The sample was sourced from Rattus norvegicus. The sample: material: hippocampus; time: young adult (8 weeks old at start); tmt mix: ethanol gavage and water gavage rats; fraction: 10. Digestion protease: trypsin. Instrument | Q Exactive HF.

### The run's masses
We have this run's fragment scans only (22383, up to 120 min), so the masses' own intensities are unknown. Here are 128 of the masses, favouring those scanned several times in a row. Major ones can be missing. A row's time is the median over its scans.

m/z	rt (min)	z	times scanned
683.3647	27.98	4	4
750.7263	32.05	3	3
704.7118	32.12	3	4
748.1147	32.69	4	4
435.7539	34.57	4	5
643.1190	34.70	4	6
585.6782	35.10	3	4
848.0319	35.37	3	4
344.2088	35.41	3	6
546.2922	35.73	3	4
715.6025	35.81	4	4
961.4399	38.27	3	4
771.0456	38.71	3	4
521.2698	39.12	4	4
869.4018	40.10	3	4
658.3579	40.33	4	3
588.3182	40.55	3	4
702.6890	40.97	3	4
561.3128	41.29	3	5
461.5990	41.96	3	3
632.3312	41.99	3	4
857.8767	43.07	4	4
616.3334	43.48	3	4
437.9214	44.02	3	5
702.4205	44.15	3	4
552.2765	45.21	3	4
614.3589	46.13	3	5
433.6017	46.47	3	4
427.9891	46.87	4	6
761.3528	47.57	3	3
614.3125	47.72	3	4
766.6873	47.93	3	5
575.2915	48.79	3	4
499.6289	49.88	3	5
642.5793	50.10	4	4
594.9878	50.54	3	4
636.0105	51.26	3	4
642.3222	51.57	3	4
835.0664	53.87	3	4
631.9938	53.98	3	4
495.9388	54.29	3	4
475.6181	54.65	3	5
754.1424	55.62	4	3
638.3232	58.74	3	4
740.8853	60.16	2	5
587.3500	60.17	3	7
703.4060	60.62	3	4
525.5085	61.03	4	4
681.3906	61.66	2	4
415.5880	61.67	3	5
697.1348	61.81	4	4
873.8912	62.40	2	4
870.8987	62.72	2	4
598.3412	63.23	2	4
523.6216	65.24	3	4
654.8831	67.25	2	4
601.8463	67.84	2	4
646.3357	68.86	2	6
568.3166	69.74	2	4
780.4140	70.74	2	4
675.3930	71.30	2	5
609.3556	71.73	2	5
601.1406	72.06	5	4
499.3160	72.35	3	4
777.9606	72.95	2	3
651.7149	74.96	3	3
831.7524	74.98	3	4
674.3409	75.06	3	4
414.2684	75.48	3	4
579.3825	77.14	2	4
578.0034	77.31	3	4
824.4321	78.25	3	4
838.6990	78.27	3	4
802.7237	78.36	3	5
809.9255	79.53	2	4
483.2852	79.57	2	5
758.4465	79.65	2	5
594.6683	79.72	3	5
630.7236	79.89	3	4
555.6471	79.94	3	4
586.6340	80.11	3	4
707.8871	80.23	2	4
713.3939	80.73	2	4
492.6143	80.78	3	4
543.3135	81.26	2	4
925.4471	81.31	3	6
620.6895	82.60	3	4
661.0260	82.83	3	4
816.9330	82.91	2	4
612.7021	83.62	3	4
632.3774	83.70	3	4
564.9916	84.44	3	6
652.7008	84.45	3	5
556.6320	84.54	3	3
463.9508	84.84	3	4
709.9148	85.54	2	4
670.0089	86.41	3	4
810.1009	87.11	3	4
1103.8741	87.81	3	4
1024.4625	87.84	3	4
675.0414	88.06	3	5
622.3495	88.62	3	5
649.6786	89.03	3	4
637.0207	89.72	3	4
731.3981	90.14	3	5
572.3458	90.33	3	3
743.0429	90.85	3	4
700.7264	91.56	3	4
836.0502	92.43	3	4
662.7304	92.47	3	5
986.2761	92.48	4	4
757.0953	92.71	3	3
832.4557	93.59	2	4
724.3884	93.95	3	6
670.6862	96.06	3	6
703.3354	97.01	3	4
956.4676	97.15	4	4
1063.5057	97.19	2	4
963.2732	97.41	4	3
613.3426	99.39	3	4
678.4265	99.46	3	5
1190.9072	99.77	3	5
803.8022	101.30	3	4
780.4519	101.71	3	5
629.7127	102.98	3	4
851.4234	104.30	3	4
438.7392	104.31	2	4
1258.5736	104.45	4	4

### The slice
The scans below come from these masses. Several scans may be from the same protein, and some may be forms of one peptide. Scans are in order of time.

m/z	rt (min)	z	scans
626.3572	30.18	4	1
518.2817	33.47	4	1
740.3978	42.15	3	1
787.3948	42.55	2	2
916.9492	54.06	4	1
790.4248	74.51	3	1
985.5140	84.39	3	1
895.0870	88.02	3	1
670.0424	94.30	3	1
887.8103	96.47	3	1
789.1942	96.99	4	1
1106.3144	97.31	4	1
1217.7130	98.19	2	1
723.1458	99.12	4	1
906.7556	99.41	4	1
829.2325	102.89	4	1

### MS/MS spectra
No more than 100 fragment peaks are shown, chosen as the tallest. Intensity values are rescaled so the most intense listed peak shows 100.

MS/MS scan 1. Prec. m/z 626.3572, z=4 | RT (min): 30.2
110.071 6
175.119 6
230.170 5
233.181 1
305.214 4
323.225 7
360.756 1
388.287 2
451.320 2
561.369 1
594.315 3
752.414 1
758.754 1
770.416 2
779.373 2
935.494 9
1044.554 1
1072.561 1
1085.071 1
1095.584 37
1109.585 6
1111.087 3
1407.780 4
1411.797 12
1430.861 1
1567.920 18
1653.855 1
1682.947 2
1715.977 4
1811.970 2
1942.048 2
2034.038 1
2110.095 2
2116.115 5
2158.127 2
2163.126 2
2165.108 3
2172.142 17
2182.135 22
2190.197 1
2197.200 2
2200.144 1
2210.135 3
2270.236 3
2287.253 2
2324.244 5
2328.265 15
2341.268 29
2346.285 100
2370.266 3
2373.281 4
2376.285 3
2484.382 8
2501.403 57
Candidate: (tmtpro)-K(tmtpro)QC(cam)VDHYNEIK(tmtpro)R
Probability: 90%
Not ruled out: none in contention
Fragment annotation: 175.119 [y1], 360.756 [y3++], 770.416 [b7++], 1653.855 [b8], 110.071 [imm(H)], 305.214 [whole tag]

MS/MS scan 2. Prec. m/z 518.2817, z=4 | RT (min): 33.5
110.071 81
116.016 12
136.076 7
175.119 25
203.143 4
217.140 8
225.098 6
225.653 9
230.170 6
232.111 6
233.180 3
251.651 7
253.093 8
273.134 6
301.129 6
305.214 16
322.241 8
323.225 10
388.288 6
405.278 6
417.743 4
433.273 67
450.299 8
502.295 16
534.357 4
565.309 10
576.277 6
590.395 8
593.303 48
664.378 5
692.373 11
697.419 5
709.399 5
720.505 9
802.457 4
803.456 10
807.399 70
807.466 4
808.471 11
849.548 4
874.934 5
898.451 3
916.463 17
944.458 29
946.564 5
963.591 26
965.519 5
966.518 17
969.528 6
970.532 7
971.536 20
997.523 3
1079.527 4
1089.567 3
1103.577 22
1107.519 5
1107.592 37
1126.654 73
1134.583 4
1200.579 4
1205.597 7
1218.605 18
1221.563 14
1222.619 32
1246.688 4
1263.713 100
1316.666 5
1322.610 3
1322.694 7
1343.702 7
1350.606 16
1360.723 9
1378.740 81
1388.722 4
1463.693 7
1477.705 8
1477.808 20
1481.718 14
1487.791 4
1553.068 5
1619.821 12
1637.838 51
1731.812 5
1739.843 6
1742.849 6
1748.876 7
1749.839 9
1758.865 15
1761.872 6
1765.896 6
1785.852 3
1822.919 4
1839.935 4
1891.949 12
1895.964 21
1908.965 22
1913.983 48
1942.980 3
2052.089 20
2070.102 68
Candidate: (tmtpro)-QC(cam)VDHYNEIK(tmtpro)R
Probability: 99%
Not ruled out: none in contention
Fragment annotation: 175.119 [y1], 203.143 [y2+++], 720.505 [y3], 849.548 [y4], 963.591 [y5], 1126.654 [y6], 1263.713 [y7], 1378.740 [y8], 1477.808 [y9], 1637.838 [y10], 433.273 [b1], 593.303 [b2], 692.373 [b3], 807.399 [b4], 944.458 [b5], 1107.519 [b6], 1221.563 [b7], 1350.606 [b8], 1463.693 [b9], 590.395 [y2-NH3], 946.564 [y5-NH3], 1246.688 [y7-NH3], 1360.723 [y8-H2O], 1619.821 [y10-H2O], 576.277 [b2-NH3], 405.278 [a1], 565.309 [a2], 664.378 [a3], 916.463 [a5], 1079.527 [a6], 1322.610 [a8], 2070.102 [precursor], 225.098 [internal DH-CO], 253.093 [internal DH], 273.134 [internal HY-CO], 301.129 [internal HY], 110.071 [imm(H)], 136.076 [imm(Y)], 305.214 [whole tag]

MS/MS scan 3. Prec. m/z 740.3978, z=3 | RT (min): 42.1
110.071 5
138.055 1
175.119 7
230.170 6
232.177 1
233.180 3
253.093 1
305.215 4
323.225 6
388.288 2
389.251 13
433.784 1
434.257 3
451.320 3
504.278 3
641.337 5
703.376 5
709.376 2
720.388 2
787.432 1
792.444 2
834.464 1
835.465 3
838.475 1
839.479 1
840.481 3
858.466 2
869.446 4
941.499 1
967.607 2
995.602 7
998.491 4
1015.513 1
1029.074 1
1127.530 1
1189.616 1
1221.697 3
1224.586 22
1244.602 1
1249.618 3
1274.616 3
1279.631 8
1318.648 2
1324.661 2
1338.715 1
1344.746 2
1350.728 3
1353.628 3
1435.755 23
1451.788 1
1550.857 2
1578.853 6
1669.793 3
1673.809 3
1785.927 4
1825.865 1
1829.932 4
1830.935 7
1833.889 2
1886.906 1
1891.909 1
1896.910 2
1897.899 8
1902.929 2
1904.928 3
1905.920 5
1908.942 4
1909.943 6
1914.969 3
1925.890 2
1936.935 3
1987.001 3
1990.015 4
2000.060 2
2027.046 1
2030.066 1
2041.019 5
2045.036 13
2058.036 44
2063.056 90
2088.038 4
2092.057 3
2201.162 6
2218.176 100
Candidate: (tmtpro)-EK(tmtpro)EPEEEVHDLTR
Probability: 99%
Not ruled out: none in contention
Fragment annotation: 175.119 [y1], 389.251 [y3], 504.278 [y4], 641.337 [y5], 869.446 [y7], 998.491 [y8], 1127.530 [y9], 1224.586 [y10], 1353.628 [y11], 1785.927 [y12], 434.257 [b1], 433.784 [b2++], 995.602 [b3], 1221.697 [b5], 1350.728 [b6], 1578.853 [b8], 858.466 [b9++], 1830.935 [b10], 2027.046 [b12-H2O], 967.607 [a3], 1550.857 [a8], 110.071 [imm(H)], 305.215 [whole tag]

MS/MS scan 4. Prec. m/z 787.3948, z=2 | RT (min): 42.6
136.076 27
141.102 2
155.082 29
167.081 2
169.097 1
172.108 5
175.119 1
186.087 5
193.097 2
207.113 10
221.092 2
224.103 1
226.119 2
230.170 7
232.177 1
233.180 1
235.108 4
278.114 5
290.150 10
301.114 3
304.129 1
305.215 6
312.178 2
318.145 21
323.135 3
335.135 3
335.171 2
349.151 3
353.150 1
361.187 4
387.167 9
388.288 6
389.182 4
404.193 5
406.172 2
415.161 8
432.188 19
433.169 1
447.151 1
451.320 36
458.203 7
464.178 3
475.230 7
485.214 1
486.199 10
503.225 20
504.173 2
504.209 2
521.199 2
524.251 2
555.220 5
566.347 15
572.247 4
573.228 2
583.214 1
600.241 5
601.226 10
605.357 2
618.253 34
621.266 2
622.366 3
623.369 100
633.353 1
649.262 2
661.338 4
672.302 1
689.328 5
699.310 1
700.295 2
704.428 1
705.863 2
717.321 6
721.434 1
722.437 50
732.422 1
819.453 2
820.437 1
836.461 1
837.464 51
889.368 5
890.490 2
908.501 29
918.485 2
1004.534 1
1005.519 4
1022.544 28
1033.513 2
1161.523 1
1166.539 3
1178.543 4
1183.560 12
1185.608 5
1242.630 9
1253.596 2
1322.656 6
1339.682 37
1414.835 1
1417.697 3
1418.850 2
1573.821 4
Candidate: YAPGYNADVGDK(tmtpro)
Probability: 99%
Not ruled out: none in contention
Fragment annotation: 451.320 [y1], 566.347 [y2], 623.369 [y3], 722.437 [y4], 837.464 [y5], 908.501 [y6], 1022.544 [y7], 1185.608 [y8], 1242.630 [y9], 1339.682 [y10], 705.863 [y11++], 235.108 [b2], 389.182 [b4], 605.357 [y3-H2O], 704.428 [y4-H2O], 819.453 [y5-H2O], 820.437 [y5-NH3], 890.490 [y6-H2O], 1004.534 [y7-H2O], 1005.519 [y7-NH3], 1322.656 [y10-NH3], 661.338 [y10-H2O++], 649.262 [b6-NH3], 207.113 [a2], 361.187 [a4], 141.102 [internal AP-CO], 155.082 [internal PG], 169.097 [internal AP], 186.087 [internal NA], 193.097 [internal GY-CO], 221.092 [internal GY], 226.119 [internal APG], 278.114 [internal YN], 301.114 [internal NAD], 318.145 [internal PGY], 335.135 [internal GYN], 349.151 [internal YNA], 406.172 [internal GYNA], 432.188 [internal PGYN], 464.178 [internal YNAD], 503.225 [internal PGYNA], 618.253 [internal PGYNAD], 136.076 [imm(Y)], 305.215 [whole tag]

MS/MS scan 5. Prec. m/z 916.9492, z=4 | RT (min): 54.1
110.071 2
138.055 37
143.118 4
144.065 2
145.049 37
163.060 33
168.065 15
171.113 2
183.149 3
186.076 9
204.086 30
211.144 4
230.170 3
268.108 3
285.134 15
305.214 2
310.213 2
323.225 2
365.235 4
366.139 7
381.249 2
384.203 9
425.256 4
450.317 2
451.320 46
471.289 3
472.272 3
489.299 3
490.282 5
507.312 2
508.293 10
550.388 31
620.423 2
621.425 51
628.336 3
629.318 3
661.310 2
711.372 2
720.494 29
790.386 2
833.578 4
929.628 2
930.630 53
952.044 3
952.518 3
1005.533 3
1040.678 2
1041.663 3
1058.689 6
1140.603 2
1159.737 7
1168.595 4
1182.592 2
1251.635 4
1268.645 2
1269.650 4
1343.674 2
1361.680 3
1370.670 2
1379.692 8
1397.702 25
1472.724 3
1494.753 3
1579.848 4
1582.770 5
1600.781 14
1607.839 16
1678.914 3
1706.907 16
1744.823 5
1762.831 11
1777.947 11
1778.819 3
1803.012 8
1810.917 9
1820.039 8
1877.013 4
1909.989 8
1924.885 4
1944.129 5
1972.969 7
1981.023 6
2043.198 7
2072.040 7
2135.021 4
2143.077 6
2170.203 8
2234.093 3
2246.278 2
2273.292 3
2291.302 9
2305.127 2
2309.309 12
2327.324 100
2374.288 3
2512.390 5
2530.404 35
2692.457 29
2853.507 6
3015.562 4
Candidate: (tmtpro)-FHVN(HexNAc2Hex7)YTQPLVAVK(tmtpro)
Probability: 90%
Not ruled out: none in contention
Fragment annotation: 451.320 [y1], 550.388 [y2], 621.425 [y3], 720.494 [y4], 833.578 [y5], 930.630 [y6], 1058.689 [y7], 1159.737 [y8], 1041.663 [y7-NH3], 138.055 [ox HexNAc fragment], 144.065 [ox HexNAc fragment], 168.065 [ox HexNAc-2H2O], 186.076 [ox HexNAc-H2O], 204.086 [ox HexNAc], 366.139 [ox HexHexNAc], 2327.324 [Y1], 2530.404 [Y2], 2692.457 [Y3], 143.118 [internal VA-CO], 171.113 [internal VA], 183.149 [internal PL-CO], 211.144 [internal PL], 310.213 [internal PLV], 381.249 [internal PLVA], 110.071 [imm(H)], 305.214 [whole tag]

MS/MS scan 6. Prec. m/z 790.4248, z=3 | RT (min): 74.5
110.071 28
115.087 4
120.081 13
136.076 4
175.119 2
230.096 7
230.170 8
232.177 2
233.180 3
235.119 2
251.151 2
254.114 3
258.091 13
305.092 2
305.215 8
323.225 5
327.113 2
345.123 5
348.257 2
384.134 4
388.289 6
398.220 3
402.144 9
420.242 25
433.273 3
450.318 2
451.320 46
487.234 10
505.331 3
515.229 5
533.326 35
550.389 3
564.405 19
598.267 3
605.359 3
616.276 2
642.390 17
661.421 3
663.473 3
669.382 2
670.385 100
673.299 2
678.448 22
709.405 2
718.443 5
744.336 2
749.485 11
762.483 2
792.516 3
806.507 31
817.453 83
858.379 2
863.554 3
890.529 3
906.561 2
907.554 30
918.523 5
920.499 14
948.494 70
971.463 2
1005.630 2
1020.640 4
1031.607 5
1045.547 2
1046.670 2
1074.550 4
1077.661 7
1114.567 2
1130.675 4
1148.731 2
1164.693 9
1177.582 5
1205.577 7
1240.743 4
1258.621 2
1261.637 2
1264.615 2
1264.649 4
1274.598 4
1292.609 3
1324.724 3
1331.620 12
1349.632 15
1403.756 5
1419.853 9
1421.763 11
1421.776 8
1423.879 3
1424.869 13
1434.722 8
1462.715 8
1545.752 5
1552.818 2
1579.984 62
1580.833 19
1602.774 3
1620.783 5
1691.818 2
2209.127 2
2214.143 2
Candidate: (tmtpro)-DIHFMPC(cam)SGLTGANLK(tmtpro)
Probability: 50%
Not ruled out: (tmtpro)-DIHFMPC(cam)SGLTGANIK(tmtpro), 50%
Fragment annotation (best match): 451.320 [y1], 564.405 [y2], 678.448 [y3], 749.485 [y4], 806.507 [y5], 907.554 [y6], 1020.640 [y7], 1077.661 [y8], 1164.693 [y9], 1324.724 [y10], 1421.776 [y11], 1552.818 [y12], 420.242 [b1], 533.326 [b2], 670.385 [b3], 817.453 [b4], 948.494 [b5], 1045.547 [b6], 1205.577 [b7], 1292.609 [b8], 1349.632 [b9], 1462.715 [b10], 1620.783 [b12], 1691.818 [b13], 661.421 [y3-NH3], 890.529 [y6-NH3], 1403.756 [y11-H2O], 1274.598 [b8-H2O], 1331.620 [b9-H2O], 1545.752 [b11-H2O], 1602.774 [b12-H2O], 505.331 [a2], 642.390 [a3], 920.499 [a5], 1177.582 [a7], 1264.615 [a8], 1434.722 [a10], 230.096 [internal PC(cam)-CO], 251.151 [internal IH], 258.091 [internal PC(cam)], 305.092 [internal C(cam)SG], 327.113 [internal PC(cam)S-H2O], 345.123 [internal PC(cam)S], 398.220 [internal IHF], 402.144 [internal PC(cam)SG], 515.229 [internal PC(cam)SGL], 616.276 [internal PC(cam)SGLT], 110.071 [imm(H)], 120.081 [imm(F)], 305.215 [whole tag]
Likely interfering peptide: (tmtpro)-QTALAELVK(tmtpro) [z=2] - 550.389 [y2], 605.359 [b3], 663.473 [y3], 718.443 [b4], 792.516 [y4], 863.554 [y5], 918.523 [b6], 1031.607 [b7], 1130.675 [b8]

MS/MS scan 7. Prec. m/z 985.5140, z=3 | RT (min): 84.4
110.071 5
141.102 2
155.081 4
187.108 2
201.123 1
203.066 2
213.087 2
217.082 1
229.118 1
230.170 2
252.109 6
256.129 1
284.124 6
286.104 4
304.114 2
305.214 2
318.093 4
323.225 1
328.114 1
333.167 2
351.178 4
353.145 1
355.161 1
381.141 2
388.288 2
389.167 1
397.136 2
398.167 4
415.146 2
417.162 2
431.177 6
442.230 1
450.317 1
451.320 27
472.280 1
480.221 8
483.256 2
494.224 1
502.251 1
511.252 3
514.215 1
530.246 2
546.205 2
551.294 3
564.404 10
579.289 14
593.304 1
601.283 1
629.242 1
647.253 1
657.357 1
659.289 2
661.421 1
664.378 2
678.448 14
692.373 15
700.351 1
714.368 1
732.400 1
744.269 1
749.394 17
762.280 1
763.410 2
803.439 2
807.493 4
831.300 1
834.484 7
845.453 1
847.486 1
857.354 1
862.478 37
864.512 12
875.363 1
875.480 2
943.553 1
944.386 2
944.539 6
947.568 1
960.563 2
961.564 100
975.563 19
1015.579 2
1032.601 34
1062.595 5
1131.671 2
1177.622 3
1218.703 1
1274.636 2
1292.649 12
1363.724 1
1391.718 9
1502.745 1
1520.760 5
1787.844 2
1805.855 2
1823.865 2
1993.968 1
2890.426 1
Candidate: HNVEVLGILSDDVETDSVAPGENLK(tmtpro)
Probability: 99%
Not ruled out: none in contention
Fragment annotation: 451.320 [y1], 564.404 [y2], 678.448 [y3], 807.493 [y4], 864.512 [y5], 961.564 [y6], 1032.601 [y7], 1131.671 [y8], 1218.703 [y9], 252.109 [b2], 351.178 [b3], 480.221 [b4], 579.289 [b5], 692.373 [b6], 749.394 [b7], 862.478 [b8], 975.563 [b9], 1062.595 [b10], 1177.622 [b11], 1292.649 [b12], 1391.718 [b13], 1520.760 [b14], 1823.865 [b17], 1993.968 [b19], 661.421 [y3-NH3], 847.486 [y5-NH3], 943.553 [y6-H2O], 944.539 [y6-NH3], 472.280 [y6-H2O++], 1015.579 [y7-NH3], 333.167 [b3-H2O], 845.453 [b8-NH3], 1274.636 [b12-H2O], 1502.745 [b14-H2O], 1805.855 [b17-H2O], 551.294 [a5], 664.378 [a6], 834.484 [a8], 947.568 [a9], 1363.724 [a13], 155.081 [internal PG], 187.108 [internal SV], 201.123 [internal LS], 203.066 [internal SD], 217.082 [internal TD], 229.118 [internal VE], 284.124 [internal PGE], 286.104 [internal TDS-H2O], 304.114 [internal TDS], 318.093 [internal SDD], 355.161 [internal APGE], 398.167 [internal PGEN], 417.162 [internal SDDV], 431.177 [internal LSDD], 442.230 [internal NVEV], 511.252 [internal PGENL], 110.071 [imm(H)], 305.214 [whole tag]

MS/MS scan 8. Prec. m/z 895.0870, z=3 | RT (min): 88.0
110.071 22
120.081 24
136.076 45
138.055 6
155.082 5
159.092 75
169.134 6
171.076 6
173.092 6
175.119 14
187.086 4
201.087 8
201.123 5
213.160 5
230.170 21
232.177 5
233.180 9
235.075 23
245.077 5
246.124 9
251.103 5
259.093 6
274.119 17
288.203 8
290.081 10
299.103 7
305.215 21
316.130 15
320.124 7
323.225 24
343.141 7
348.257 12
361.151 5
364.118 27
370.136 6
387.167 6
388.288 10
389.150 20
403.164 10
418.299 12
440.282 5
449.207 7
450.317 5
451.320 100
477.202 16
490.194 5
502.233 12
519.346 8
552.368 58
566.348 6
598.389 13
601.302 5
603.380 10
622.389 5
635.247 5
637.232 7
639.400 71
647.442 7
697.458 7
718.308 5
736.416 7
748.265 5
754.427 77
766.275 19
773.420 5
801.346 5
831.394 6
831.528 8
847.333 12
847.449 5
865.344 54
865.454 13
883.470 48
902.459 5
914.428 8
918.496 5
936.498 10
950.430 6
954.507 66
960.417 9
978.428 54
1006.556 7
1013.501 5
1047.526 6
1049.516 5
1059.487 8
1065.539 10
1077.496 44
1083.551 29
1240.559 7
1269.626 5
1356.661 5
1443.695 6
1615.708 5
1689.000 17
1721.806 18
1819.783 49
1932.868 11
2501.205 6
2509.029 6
Candidate: M(ox)SEIC(cam)EVLVYSSWEAEDSTK(tmtpro)
Probability: 99%
Not ruled out: none in contention
Fragment annotation: 451.320 [y1], 552.368 [y2], 639.400 [y3], 754.427 [y4], 883.470 [y5], 954.507 [y6], 1083.551 [y7], 1269.626 [y8], 1356.661 [y9], 1443.695 [y10], 235.075 [b2], 364.118 [b3], 477.202 [b4], 637.232 [b5], 766.275 [b6], 865.344 [b7], 978.428 [b8], 1077.496 [b9], 1240.559 [b10], 736.416 [y4-H2O], 865.454 [y5-H2O], 936.498 [y6-H2O], 1065.539 [y7-H2O], 171.076 [b2-CH4SO], 748.265 [b6-H2O], 801.346 [b7-CH4SO], 847.333 [b7-H2O], 914.428 [b8-CH4SO], 960.417 [b8-H2O], 1013.501 [b9-CH4SO], 1059.487 [b9-H2O], 449.207 [a4], 950.430 [a8], 173.092 [internal EA-CO], 201.087 [internal EA], 213.160 [internal VL], 245.077 [internal ED], 246.124 [internal SW-CO], 251.103 [internal YS], 274.119 [internal SW], 290.081 [internal C(cam)E], 316.130 [internal WE], 343.141 [internal SSW-H2O], 361.151 [internal SSW], 387.167 [internal WEA], 389.150 [internal C(cam)EV], 403.164 [internal EIC(cam)], 490.194 [internal SEIC(cam)], 502.233 [internal IC(cam)EV], 136.076 [imm(Y)], 159.092 [imm(W)], 305.215 [whole tag]

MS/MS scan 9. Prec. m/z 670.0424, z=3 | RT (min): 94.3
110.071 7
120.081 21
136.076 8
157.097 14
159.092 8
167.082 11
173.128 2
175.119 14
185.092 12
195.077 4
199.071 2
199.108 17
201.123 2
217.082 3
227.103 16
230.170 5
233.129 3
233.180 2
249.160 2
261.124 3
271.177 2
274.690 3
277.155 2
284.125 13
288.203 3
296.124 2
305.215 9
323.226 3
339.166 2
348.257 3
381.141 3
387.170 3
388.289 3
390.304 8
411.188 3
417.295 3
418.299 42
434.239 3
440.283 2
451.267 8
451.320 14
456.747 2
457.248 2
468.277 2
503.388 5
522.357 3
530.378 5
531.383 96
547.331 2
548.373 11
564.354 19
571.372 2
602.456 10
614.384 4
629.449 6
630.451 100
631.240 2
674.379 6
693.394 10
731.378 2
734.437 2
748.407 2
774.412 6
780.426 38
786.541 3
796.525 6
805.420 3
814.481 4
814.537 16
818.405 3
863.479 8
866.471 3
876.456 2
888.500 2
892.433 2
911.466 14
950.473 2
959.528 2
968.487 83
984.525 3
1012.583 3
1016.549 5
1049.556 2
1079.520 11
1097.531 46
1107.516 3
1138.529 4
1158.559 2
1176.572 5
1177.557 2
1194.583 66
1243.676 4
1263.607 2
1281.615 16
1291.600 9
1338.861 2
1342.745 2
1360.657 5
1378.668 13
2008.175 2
Candidate: (tmtpro)-LLVPSPEGMSEIYLR
Probability: 99%
Not ruled out: none in contention
Fragment annotation: 175.119 [y1], 288.203 [y2], 451.267 [y3], 564.354 [y4], 693.394 [y5], 780.426 [y6], 911.466 [y7], 968.487 [y8], 1097.531 [y9], 1194.583 [y10], 1281.615 [y11], 1378.668 [y12], 418.299 [b1], 531.383 [b2], 630.451 [b3], 814.537 [b5], 271.177 [y2-NH3], 434.239 [y3-NH3], 950.473 [y8-H2O], 1079.520 [y9-H2O], 1176.572 [y10-H2O], 1177.557 [y10-NH3], 1263.607 [y11-H2O], 1360.657 [y12-H2O], 796.525 [b5-H2O], 390.304 [a1], 503.388 [a2], 602.456 [a3], 786.541 [a5], 157.097 [internal PS-CO], 167.082 [internal PS-H2O], 185.092 [internal PS], 199.071 [internal SE-H2O], 199.108 [internal PE-CO], 217.082 [internal SE], 227.103 [internal PE], 249.160 [internal IY-CO], 277.155 [internal IY], 284.125 [internal PEG], 411.188 [internal PSPE], 631.240 [internal PEGMSE], 136.076 [imm(Y)], 305.215 [whole tag]

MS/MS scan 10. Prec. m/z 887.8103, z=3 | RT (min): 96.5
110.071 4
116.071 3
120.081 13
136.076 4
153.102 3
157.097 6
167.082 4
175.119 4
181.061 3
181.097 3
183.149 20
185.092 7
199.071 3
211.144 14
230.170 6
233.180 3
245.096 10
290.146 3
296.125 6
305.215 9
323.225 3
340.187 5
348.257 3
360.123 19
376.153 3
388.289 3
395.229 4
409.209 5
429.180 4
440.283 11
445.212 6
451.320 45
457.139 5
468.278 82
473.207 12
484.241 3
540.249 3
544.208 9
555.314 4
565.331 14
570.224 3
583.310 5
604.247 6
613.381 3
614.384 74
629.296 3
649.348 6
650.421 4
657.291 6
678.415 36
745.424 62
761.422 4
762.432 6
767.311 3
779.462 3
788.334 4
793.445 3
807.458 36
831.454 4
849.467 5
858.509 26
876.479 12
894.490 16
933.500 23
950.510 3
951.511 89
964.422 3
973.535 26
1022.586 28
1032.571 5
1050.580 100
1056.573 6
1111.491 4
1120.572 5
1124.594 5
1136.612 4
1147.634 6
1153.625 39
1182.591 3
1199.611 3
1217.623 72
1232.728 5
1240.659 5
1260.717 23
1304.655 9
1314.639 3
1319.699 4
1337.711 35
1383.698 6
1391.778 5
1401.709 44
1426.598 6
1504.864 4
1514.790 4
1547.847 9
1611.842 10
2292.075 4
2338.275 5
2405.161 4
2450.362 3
Candidate: (tmtpro)-YPLESGVPLPSPM(ox)DLMYK(tmtpro)
Probability: 99%
Not ruled out: none in contention
Fragment annotation: 451.320 [y1], 614.384 [y2], 745.424 [y3], 858.509 [y4], 973.535 [y5], 1120.572 [y6], 1217.623 [y7], 1304.655 [y8], 1401.709 [y9], 1514.790 [y10], 1611.842 [y11], 468.278 [b1], 565.331 [b2], 678.415 [b3], 807.458 [b4], 894.490 [b5], 951.511 [b6], 1050.580 [b7], 1147.634 [b8], 1260.717 [b9], 1056.573 [y6-CH4SO], 1153.625 [y7-CH4SO], 1199.611 [y7-H2O], 1240.659 [y8-CH4SO], 1337.711 [y9-CH4SO], 1383.698 [y9-H2O], 1547.847 [y11-CH4SO], 876.479 [b5-H2O], 933.500 [b6-H2O], 1032.571 [b7-H2O], 440.283 [a1], 650.421 [a3], 779.462 [a4], 1022.586 [a7], 1232.728 [a9], 157.097 [internal GV], 167.082 [internal PS-H2O], 183.149 [internal PL-CO], 185.092 [internal PS], 211.144 [internal PL], 245.096 [internal PM(ox)], 340.187 [internal PLE], 360.123 [internal PM(ox)D], 376.153 [internal M(ox)DL], 395.229 [internal PLPS], 429.180 [internal PSPM(ox)], 473.207 [internal PM(ox)DL], 484.241 [internal PLESG], 544.208 [internal PSPM(ox)D], 583.310 [internal PLESGV], 604.247 [internal PM(ox)DLM], 657.291 [internal PSPM(ox)DL], 767.311 [internal PM(ox)DLMY], 136.076 [imm(Y)], 305.215 [whole tag]

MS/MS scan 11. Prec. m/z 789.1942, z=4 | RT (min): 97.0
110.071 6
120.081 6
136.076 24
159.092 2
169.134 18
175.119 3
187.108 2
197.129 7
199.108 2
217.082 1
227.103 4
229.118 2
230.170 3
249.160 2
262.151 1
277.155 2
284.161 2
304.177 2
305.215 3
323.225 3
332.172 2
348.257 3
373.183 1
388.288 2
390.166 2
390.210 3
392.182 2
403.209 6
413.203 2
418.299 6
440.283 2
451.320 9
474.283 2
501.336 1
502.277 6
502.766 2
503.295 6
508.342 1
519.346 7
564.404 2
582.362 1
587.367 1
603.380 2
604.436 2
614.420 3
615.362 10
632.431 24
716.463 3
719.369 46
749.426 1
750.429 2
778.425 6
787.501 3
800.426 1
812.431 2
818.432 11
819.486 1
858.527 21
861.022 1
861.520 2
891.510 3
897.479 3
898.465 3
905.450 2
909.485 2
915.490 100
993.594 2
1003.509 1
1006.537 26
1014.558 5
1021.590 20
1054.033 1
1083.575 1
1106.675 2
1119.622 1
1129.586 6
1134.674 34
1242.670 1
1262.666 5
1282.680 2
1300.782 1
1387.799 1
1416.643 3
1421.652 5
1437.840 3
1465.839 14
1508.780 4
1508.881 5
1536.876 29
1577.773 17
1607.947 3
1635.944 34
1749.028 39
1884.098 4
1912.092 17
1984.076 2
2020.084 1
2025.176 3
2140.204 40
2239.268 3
Candidate: (tmtpro)-LTLPEYLPPHAVIYIDVPVSEIQSR
Probability: 99%
Not ruled out: none in contention
Fragment annotation: 175.119 [y1], 262.151 [y2], 390.210 [y3], 503.295 [y4], 719.369 [y6], 818.432 [y7], 915.490 [y8], 1014.558 [y9], 1129.586 [y10], 1242.670 [y11], 2020.084 [y18], 418.299 [b1], 519.346 [b2], 632.431 [b3], 858.527 [b5], 1021.590 [b6], 1134.674 [b7], 1465.839 [b10], 1536.876 [b11], 1635.944 [b12], 1749.028 [b13], 1912.092 [b14], 2025.176 [b15], 2140.204 [b16], 2239.268 [b17], 373.183 [y3-NH3], 800.426 [y7-H2O], 897.479 [y8-H2O], 898.465 [y8-NH3], 501.336 [b2-H2O], 614.420 [b3-H2O], 604.436 [a3], 993.594 [a6], 1106.675 [a7], 1437.840 [a10], 1508.881 [a11], 1607.947 [a12], 1884.098 [a14], 169.134 [internal VP-CO], 187.108 [internal VS], 197.129 [internal VP], 199.108 [internal PE-CO], 217.082 [internal SE], 227.103 [internal PE], 229.118 [internal ID], 249.160 [internal YL-CO], 277.155 [internal YL], 284.161 [internal PVS], 332.172 [internal PPH], 390.166 [internal PEY], 392.182 [internal YID], 403.209 [internal PPHA], 413.203 [internal PVSE], 502.277 [internal PPHAV], 615.362 [internal PPHAVI], 110.071 [imm(H)], 136.076 [imm(Y)], 305.215 [whole tag]

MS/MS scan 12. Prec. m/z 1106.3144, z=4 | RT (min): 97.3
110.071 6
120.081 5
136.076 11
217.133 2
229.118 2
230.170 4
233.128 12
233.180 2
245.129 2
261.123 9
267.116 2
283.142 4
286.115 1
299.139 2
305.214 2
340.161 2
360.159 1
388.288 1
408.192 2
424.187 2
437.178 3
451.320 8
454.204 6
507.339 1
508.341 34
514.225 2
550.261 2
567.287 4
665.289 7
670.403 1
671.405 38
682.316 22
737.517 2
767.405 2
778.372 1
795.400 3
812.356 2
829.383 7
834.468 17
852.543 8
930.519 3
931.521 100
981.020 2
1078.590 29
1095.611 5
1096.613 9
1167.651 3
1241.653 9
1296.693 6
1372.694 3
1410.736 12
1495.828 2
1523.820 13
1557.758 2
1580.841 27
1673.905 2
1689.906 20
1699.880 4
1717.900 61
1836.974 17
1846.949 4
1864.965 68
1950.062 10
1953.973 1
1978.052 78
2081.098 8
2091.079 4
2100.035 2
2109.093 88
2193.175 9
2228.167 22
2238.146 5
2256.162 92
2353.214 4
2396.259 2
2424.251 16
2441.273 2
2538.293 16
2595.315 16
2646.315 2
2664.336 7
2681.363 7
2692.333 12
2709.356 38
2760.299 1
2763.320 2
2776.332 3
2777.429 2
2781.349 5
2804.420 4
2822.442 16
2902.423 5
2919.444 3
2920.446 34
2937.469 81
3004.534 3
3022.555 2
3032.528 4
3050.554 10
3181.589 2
Candidate: (tmtpro)-K(tmtpro)DEDAENLGHFIMFPANGNIDLMYFPYYGK(tmtpro)
Probability: 99%
Not ruled out: none in contention
Fragment annotation: 451.320 [y1], 508.341 [y2], 671.405 [y3], 834.468 [y4], 931.521 [y5], 1078.590 [y6], 1241.653 [y7], 1372.694 [y8], 737.517 [b1], 852.543 [b2], 1096.613 [b4], 1167.651 [b5], 1296.693 [b6], 1410.736 [b7], 1523.820 [b8], 1580.841 [b9], 1717.900 [b10], 1864.965 [b11], 1978.052 [b12], 2109.093 [b13], 2256.162 [b14], 2353.214 [b15], 2424.251 [b16], 2538.293 [b17], 2595.315 [b18], 2709.356 [b19], 2822.442 [b20], 2937.469 [b21], 3050.554 [b22], 3181.589 [b23], 1699.880 [b10-H2O], 1846.949 [b11-H2O], 981.020 [b12-NH3++], 2091.079 [b13-H2O], 2238.146 [b14-H2O], 2692.333 [b19-NH3], 2804.420 [b20-H2O], 2919.444 [b21-H2O], 2920.446 [b21-NH3], 3032.528 [b22-H2O], 1495.828 [a8], 1689.906 [a10], 1836.974 [a11], 1950.062 [a12], 2081.098 [a13], 2228.167 [a14], 2396.259 [a16], 2681.363 [a19], 3022.555 [a22], 217.133 [internal FP-CO], 229.118 [internal ID], 233.128 [internal PY-CO], 245.129 [internal FP], 261.123 [internal PY], 283.142 [internal PAN], 286.115 [internal NGN], 340.161 [internal PANG], 360.159 [internal DLM], 408.192 [internal LMY], 424.187 [internal PYY], 454.204 [internal PANGN], 567.287 [internal PANGNI], 110.071 [imm(H)], 120.081 [imm(F)], 136.076 [imm(Y)], 305.214 [whole tag]

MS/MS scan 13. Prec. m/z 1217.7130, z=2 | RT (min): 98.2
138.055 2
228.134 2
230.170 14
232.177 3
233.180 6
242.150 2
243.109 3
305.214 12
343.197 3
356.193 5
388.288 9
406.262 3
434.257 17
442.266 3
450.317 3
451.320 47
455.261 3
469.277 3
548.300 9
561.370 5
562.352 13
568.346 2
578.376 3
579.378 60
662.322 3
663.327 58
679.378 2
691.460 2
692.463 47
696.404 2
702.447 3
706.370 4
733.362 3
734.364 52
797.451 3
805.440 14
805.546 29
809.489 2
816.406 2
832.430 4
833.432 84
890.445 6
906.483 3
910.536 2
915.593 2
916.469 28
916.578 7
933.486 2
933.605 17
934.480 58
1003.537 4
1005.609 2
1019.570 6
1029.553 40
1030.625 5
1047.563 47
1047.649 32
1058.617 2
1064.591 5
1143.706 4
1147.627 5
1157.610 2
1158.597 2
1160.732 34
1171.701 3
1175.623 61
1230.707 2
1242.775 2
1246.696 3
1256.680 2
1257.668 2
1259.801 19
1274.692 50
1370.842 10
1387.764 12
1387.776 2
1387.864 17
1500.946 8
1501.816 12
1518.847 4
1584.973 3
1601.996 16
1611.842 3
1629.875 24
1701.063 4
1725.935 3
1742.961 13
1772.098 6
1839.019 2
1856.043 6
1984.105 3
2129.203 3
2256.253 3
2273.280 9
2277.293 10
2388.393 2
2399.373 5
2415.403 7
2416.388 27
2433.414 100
Candidate: (tmtpro)-ENDAVTIQVLNQLIQK(tmtpro)
Probability: 99%
Not ruled out: none in contention
Fragment annotation: 451.320 [y1], 579.378 [y2], 692.463 [y3], 805.546 [y4], 933.605 [y5], 1047.649 [y6], 1160.732 [y7], 1259.801 [y8], 1387.864 [y9], 1500.946 [y10], 1601.996 [y11], 1701.063 [y12], 1772.098 [y13], 434.257 [b1], 548.300 [b2], 663.327 [b3], 734.364 [b4], 833.432 [b5], 934.480 [b6], 1047.563 [b7], 1175.623 [b8], 1274.692 [b9], 1387.776 [b10], 1501.816 [b11], 1629.875 [b12], 1742.961 [b13], 1856.043 [b14], 1984.105 [b15], 561.370 [y2-H2O], 562.352 [y2-NH3], 916.578 [y5-NH3], 1030.625 [y6-NH3], 1143.706 [y7-NH3], 1242.775 [y8-NH3], 1370.842 [y9-NH3], 1584.973 [y11-NH3], 816.406 [b5-NH3], 916.469 [b6-H2O], 1029.553 [b7-H2O], 1157.610 [b8-H2O], 1158.597 [b8-NH3], 1256.680 [b9-H2O], 1257.668 [b9-NH3], 1725.935 [b13-NH3], 1839.019 [b14-NH3], 406.262 [a1], 706.370 [a4], 805.440 [a5], 906.483 [a6], 1019.570 [a7], 1147.627 [a8], 1246.696 [a9], 228.134 [internal QV], 242.150 [internal IQ], 243.109 [internal NQ], 343.197 [internal TIQ], 356.193 [internal LNQ], 442.266 [internal VTIQ], 455.261 [internal QVLN], 469.277 [internal LNQL], 305.214 [whole tag]

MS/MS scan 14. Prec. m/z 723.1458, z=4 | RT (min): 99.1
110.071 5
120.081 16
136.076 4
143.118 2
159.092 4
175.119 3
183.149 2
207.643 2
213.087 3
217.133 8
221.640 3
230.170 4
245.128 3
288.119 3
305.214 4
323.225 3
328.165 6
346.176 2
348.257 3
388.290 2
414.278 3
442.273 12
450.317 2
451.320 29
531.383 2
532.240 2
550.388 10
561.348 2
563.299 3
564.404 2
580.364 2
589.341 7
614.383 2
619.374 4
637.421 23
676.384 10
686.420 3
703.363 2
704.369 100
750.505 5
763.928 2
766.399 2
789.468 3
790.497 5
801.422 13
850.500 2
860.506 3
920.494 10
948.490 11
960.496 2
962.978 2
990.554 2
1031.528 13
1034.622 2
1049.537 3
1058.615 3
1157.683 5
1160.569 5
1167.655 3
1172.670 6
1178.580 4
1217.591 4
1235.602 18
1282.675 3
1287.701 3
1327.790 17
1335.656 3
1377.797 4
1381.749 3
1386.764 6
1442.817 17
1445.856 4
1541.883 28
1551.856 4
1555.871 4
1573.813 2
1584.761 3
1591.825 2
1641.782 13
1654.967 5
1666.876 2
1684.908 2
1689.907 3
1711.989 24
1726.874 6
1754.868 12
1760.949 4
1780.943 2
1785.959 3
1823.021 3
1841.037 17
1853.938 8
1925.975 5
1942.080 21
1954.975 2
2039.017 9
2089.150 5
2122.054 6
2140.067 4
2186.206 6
Candidate: (tmtpro)-HFDPFTEGIVDGIVANTLSVK(tmtpro) and a sodium ion in place of a proton (+21.982 Da), position not fixed by the fragments
Probability: 90%
Not ruled out: none in contention
Fragment annotation: 451.320 [y1], 550.388 [y2], 637.421 [y3], 750.505 [y4], 1442.817 [y11], 1541.883 [y12], 1654.967 [y13], 1711.989 [y14], 1841.037 [y15], 1942.080 [y16], 2089.150 [y17], 2186.206 [y18], 442.273 [b1], 221.640 [b1++], 589.341 [b2], 704.369 [b3], 801.422 [b4], 948.490 [b5], 1049.537 [b6], 1178.580 [b7], 1235.602 [b8], 1584.761 [b11], 1641.782 [b12], 1754.868 [b13], 1853.938 [b14], 2039.017 [b16], 2140.067 [b17], 1823.021 [y15-H2O], 1031.528 [b6-H2O], 1160.569 [b7-H2O], 1217.591 [b8-H2O], 2122.054 [b17-H2O], 414.278 [a1], 561.348 [a2], 920.494 [a5], 1726.874 [a13], 213.087 [internal DP], 217.133 [internal PF-CO], 245.128 [internal PF], 288.119 [internal TEG], 328.165 [internal PFT-H2O], 346.176 [internal PFT], 532.240 [internal PFTEG], 110.071 [imm(H)], 120.081 [imm(F)], 305.214 [whole tag]

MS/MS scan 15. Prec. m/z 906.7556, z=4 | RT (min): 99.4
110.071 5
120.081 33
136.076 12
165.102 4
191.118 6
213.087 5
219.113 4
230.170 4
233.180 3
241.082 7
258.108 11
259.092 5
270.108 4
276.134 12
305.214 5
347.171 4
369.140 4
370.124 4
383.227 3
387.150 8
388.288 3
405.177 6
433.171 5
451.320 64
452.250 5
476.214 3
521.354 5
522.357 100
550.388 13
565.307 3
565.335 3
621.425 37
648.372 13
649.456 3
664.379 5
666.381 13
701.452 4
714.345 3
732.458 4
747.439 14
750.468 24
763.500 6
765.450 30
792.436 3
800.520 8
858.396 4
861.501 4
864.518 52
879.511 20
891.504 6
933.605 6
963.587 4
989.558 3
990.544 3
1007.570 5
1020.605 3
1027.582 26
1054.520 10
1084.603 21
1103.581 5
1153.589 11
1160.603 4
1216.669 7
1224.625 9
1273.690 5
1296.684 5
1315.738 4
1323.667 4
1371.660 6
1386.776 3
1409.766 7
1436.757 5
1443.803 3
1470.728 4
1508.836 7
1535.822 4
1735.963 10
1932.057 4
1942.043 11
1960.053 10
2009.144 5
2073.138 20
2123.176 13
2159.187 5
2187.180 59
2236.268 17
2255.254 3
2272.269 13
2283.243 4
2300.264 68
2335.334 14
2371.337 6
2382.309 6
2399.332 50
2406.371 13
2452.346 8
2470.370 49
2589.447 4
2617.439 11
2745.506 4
Candidate: (tmtpro)-M(ox)ITVVYGPDLVNISHLNLVAFQEEVAK(tmtpro)
Probability: 99%
Not ruled out: none in contention
Fragment annotation: 451.320 [y1], 522.357 [y2], 621.425 [y3], 750.468 [y4], 879.511 [y5], 1007.570 [y6], 452.250 [b1], 565.335 [b2], 666.381 [b3], 765.450 [b4], 864.518 [b5], 1027.582 [b6], 1084.603 [b7], 1296.684 [b9], 1409.766 [b10], 1508.836 [b11], 1735.963 [b13], 1960.053 [b15], 2073.138 [b16], 2187.180 [b17], 2300.264 [b18], 2399.332 [b19], 2470.370 [b20], 2617.439 [b21], 2745.506 [b22], 732.458 [y4-H2O], 861.501 [y5-H2O], 989.558 [y6-H2O], 990.544 [y6-NH3], 648.372 [b3-H2O], 701.452 [b4-CH4SO], 747.439 [b4-H2O], 800.520 [b5-CH4SO], 963.587 [b6-CH4SO], 1020.605 [b7-CH4SO], 1942.043 [b15-H2O], 2009.144 [b16-CH4SO], 2123.176 [b17-CH4SO], 2236.268 [b18-CH4SO], 2283.243 [b18-NH3], 2335.334 [b19-CH4SO], 2382.309 [b19-NH3], 2406.371 [b20-CH4SO], 2452.346 [b20-H2O], 1932.057 [a15], 2159.187 [a17], 2272.269 [a18], 2371.337 [a19], 2589.447 [a21], 191.118 [internal AF-CO], 213.087 [internal PD], 219.113 [internal AF], 241.082 [internal EE-H2O], 258.108 [internal QE], 259.092 [internal EE], 270.108 [internal GPD], 276.134 [internal FQ], 347.171 [internal AFQ], 369.140 [internal QEE-H2O], 387.150 [internal QEE], 405.177 [internal FQE], 433.171 [internal YGPD], 476.214 [internal AFQE], 110.071 [imm(H)], 120.081 [imm(F)], 136.076 [imm(Y)], 305.214 [whole tag]

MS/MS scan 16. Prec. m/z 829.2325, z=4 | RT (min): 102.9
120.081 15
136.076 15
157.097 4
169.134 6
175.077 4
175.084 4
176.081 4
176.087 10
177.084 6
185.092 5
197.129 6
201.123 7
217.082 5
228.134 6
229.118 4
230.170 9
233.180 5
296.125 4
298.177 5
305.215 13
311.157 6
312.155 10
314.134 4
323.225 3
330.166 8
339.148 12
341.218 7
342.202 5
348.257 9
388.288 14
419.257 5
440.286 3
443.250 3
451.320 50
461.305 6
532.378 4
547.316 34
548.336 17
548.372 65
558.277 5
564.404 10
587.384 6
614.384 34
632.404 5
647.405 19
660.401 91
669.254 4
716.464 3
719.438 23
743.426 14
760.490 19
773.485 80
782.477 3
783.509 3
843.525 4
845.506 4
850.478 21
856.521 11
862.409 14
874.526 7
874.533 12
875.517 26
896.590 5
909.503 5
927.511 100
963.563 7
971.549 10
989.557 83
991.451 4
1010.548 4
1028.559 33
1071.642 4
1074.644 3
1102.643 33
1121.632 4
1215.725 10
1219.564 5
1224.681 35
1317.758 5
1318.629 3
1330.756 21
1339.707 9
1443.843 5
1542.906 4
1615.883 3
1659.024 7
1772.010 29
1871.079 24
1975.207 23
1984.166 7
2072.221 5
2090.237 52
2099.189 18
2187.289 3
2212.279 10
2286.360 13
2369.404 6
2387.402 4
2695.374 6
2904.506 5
Candidate: (tmtpro)-NQLITDIIDIVK(tmtpro)DPVTPSEYK(tmtpro)
Probability: 99%
Not ruled out: none in contention
Fragment annotation: 451.320 [y1], 614.384 [y2], 743.426 [y3], 927.511 [y5], 1028.559 [y6], 1224.681 [y8], 1339.707 [y9], 1772.010 [y10], 1871.079 [y11], 1984.166 [y12], 2099.189 [y13], 2212.279 [y14], 419.257 [b1], 547.316 [b2], 660.401 [b3], 773.485 [b4], 874.533 [b5], 989.557 [b6], 1102.643 [b7], 1215.725 [b8], 1330.756 [b9], 1443.843 [b10], 1542.906 [b11], 1975.207 [b12], 2090.237 [b13], 2187.289 [b14], 2286.360 [b15], 2387.402 [b16], 909.503 [y5-H2O], 1010.548 [y6-H2O], 856.521 [b5-H2O], 971.549 [b6-H2O], 2072.221 [b13-H2O], 2369.404 [b16-H2O], 632.404 [a3], 1074.644 [a7], 157.097 [internal PS-CO], 169.134 [internal PV-CO], 185.092 [internal PS], 197.129 [internal PV], 201.123 [internal VT], 217.082 [internal TD], 229.118 [internal DI], 296.125 [internal PSE-H2O], 298.177 [internal PVT], 312.155 [internal DPV], 314.134 [internal PSE], 330.166 [internal ITD], 342.202 [internal DII], 443.250 [internal LITD], 532.378 [internal VK(tmtpro)], 548.336 [internal K(tmtpro)D], 647.405 [internal VK(tmtpro)D], 760.490 [internal DIVK(tmtpro)], 136.076 [imm(Y)], 305.215 [whole tag]

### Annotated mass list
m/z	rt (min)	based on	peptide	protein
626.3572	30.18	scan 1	(tmtpro)-K(tmtpro)QC(cam)VDHYNEIK(tmtpro)R	Ndufa10
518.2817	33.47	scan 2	(tmtpro)-QC(cam)VDHYNEIK(tmtpro)R	Ndufa10
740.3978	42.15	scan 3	(tmtpro)-EK(tmtpro)EPEEEVHDLTR	Fermt3
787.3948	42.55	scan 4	YAPGYNADVGDK(tmtpro)	Ndufa10
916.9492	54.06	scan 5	(tmtpro)-FHVN(HexNAc2Hex7)YTQPLVAVK(tmtpro)	Atp1b2
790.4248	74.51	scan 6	(tmtpro)-DIHFMPC(cam)SGLTGANLK(tmtpro) (I or L uncertain)	Gspt1
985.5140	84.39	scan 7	HNVEVLGILSDDVETDSVAPGENLK(tmtpro)	Gspt1
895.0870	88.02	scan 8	M(ox)SEIC(cam)EVLVYSSWEAEDSTK(tmtpro)	Ndufa10
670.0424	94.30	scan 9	(tmtpro)-LLVPSPEGMSEIYLR	Fermt3
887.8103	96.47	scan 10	(tmtpro)-YPLESGVPLPSPM(ox)DLMYK(tmtpro)	Plcb1
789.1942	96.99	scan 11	(tmtpro)-LTLPEYLPPHAVIYIDVPVSEIQSR	Ndufa10
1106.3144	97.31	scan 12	(tmtpro)-K(tmtpro)DEDAENLGHFIMFPANGNIDLMYFPYYGK(tmtpro)	Atp1b2
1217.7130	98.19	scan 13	(tmtpro)-ENDAVTIQVLNQLIQK(tmtpro)	Vps35
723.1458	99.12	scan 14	(tmtpro)-HFDPFTEGIVDGIVANTLSVK(tmtpro) plus a sodium ion in place of a proton (+21.982 Da), site not determined	Plcb1
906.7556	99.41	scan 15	(tmtpro)-M(ox)ITVVYGPDLVNISHLNLVAFQEEVAK(tmtpro)	Plcb1
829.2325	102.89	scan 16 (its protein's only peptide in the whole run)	(tmtpro)-NQLITDIIDIVK(tmtpro)DPVTPSEYK(tmtpro)	Pitpnm2 (rests on one peptide)

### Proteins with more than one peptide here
- Scans 1, 2, 4, 8 and 11: 5 peptides of NADH dehydrogenase [ubiquinone] 1 alpha subcomplex subunit 10, mitochondrial (Ndufa10, Q561S0). These scans cover residues 181-217, 249-268 and 339-350 of its 355 residues.
- Scans 3 and 9: 2 peptides of FERM domain containing kindlin 3 (Fermt3, B2GVB9). These scans cover residues 154-166 and 420-434 of its 665 residues.
- Scans 5 and 12: 2 peptides of Sodium/potassium-transporting ATPase subunit beta-2 (Atp1b2, P13638). These scans cover residues 204-233 and 235-247 of its 290 residues.
- Scans 6 and 7: 2 peptides of G1 to S phase transition 1 (Gspt1, M0RC00). These scans cover residues 392-407 and 476-500 of its 636 residues.
- Scans 10, 14 and 15: 3 peptides of 1-phosphatidylinositol 4,5-bisphosphate phosphodiesterase beta-1 (Plcb1, P10687). These scans cover residues 102-128, 444-461 and 661-681 of its 1216 residues.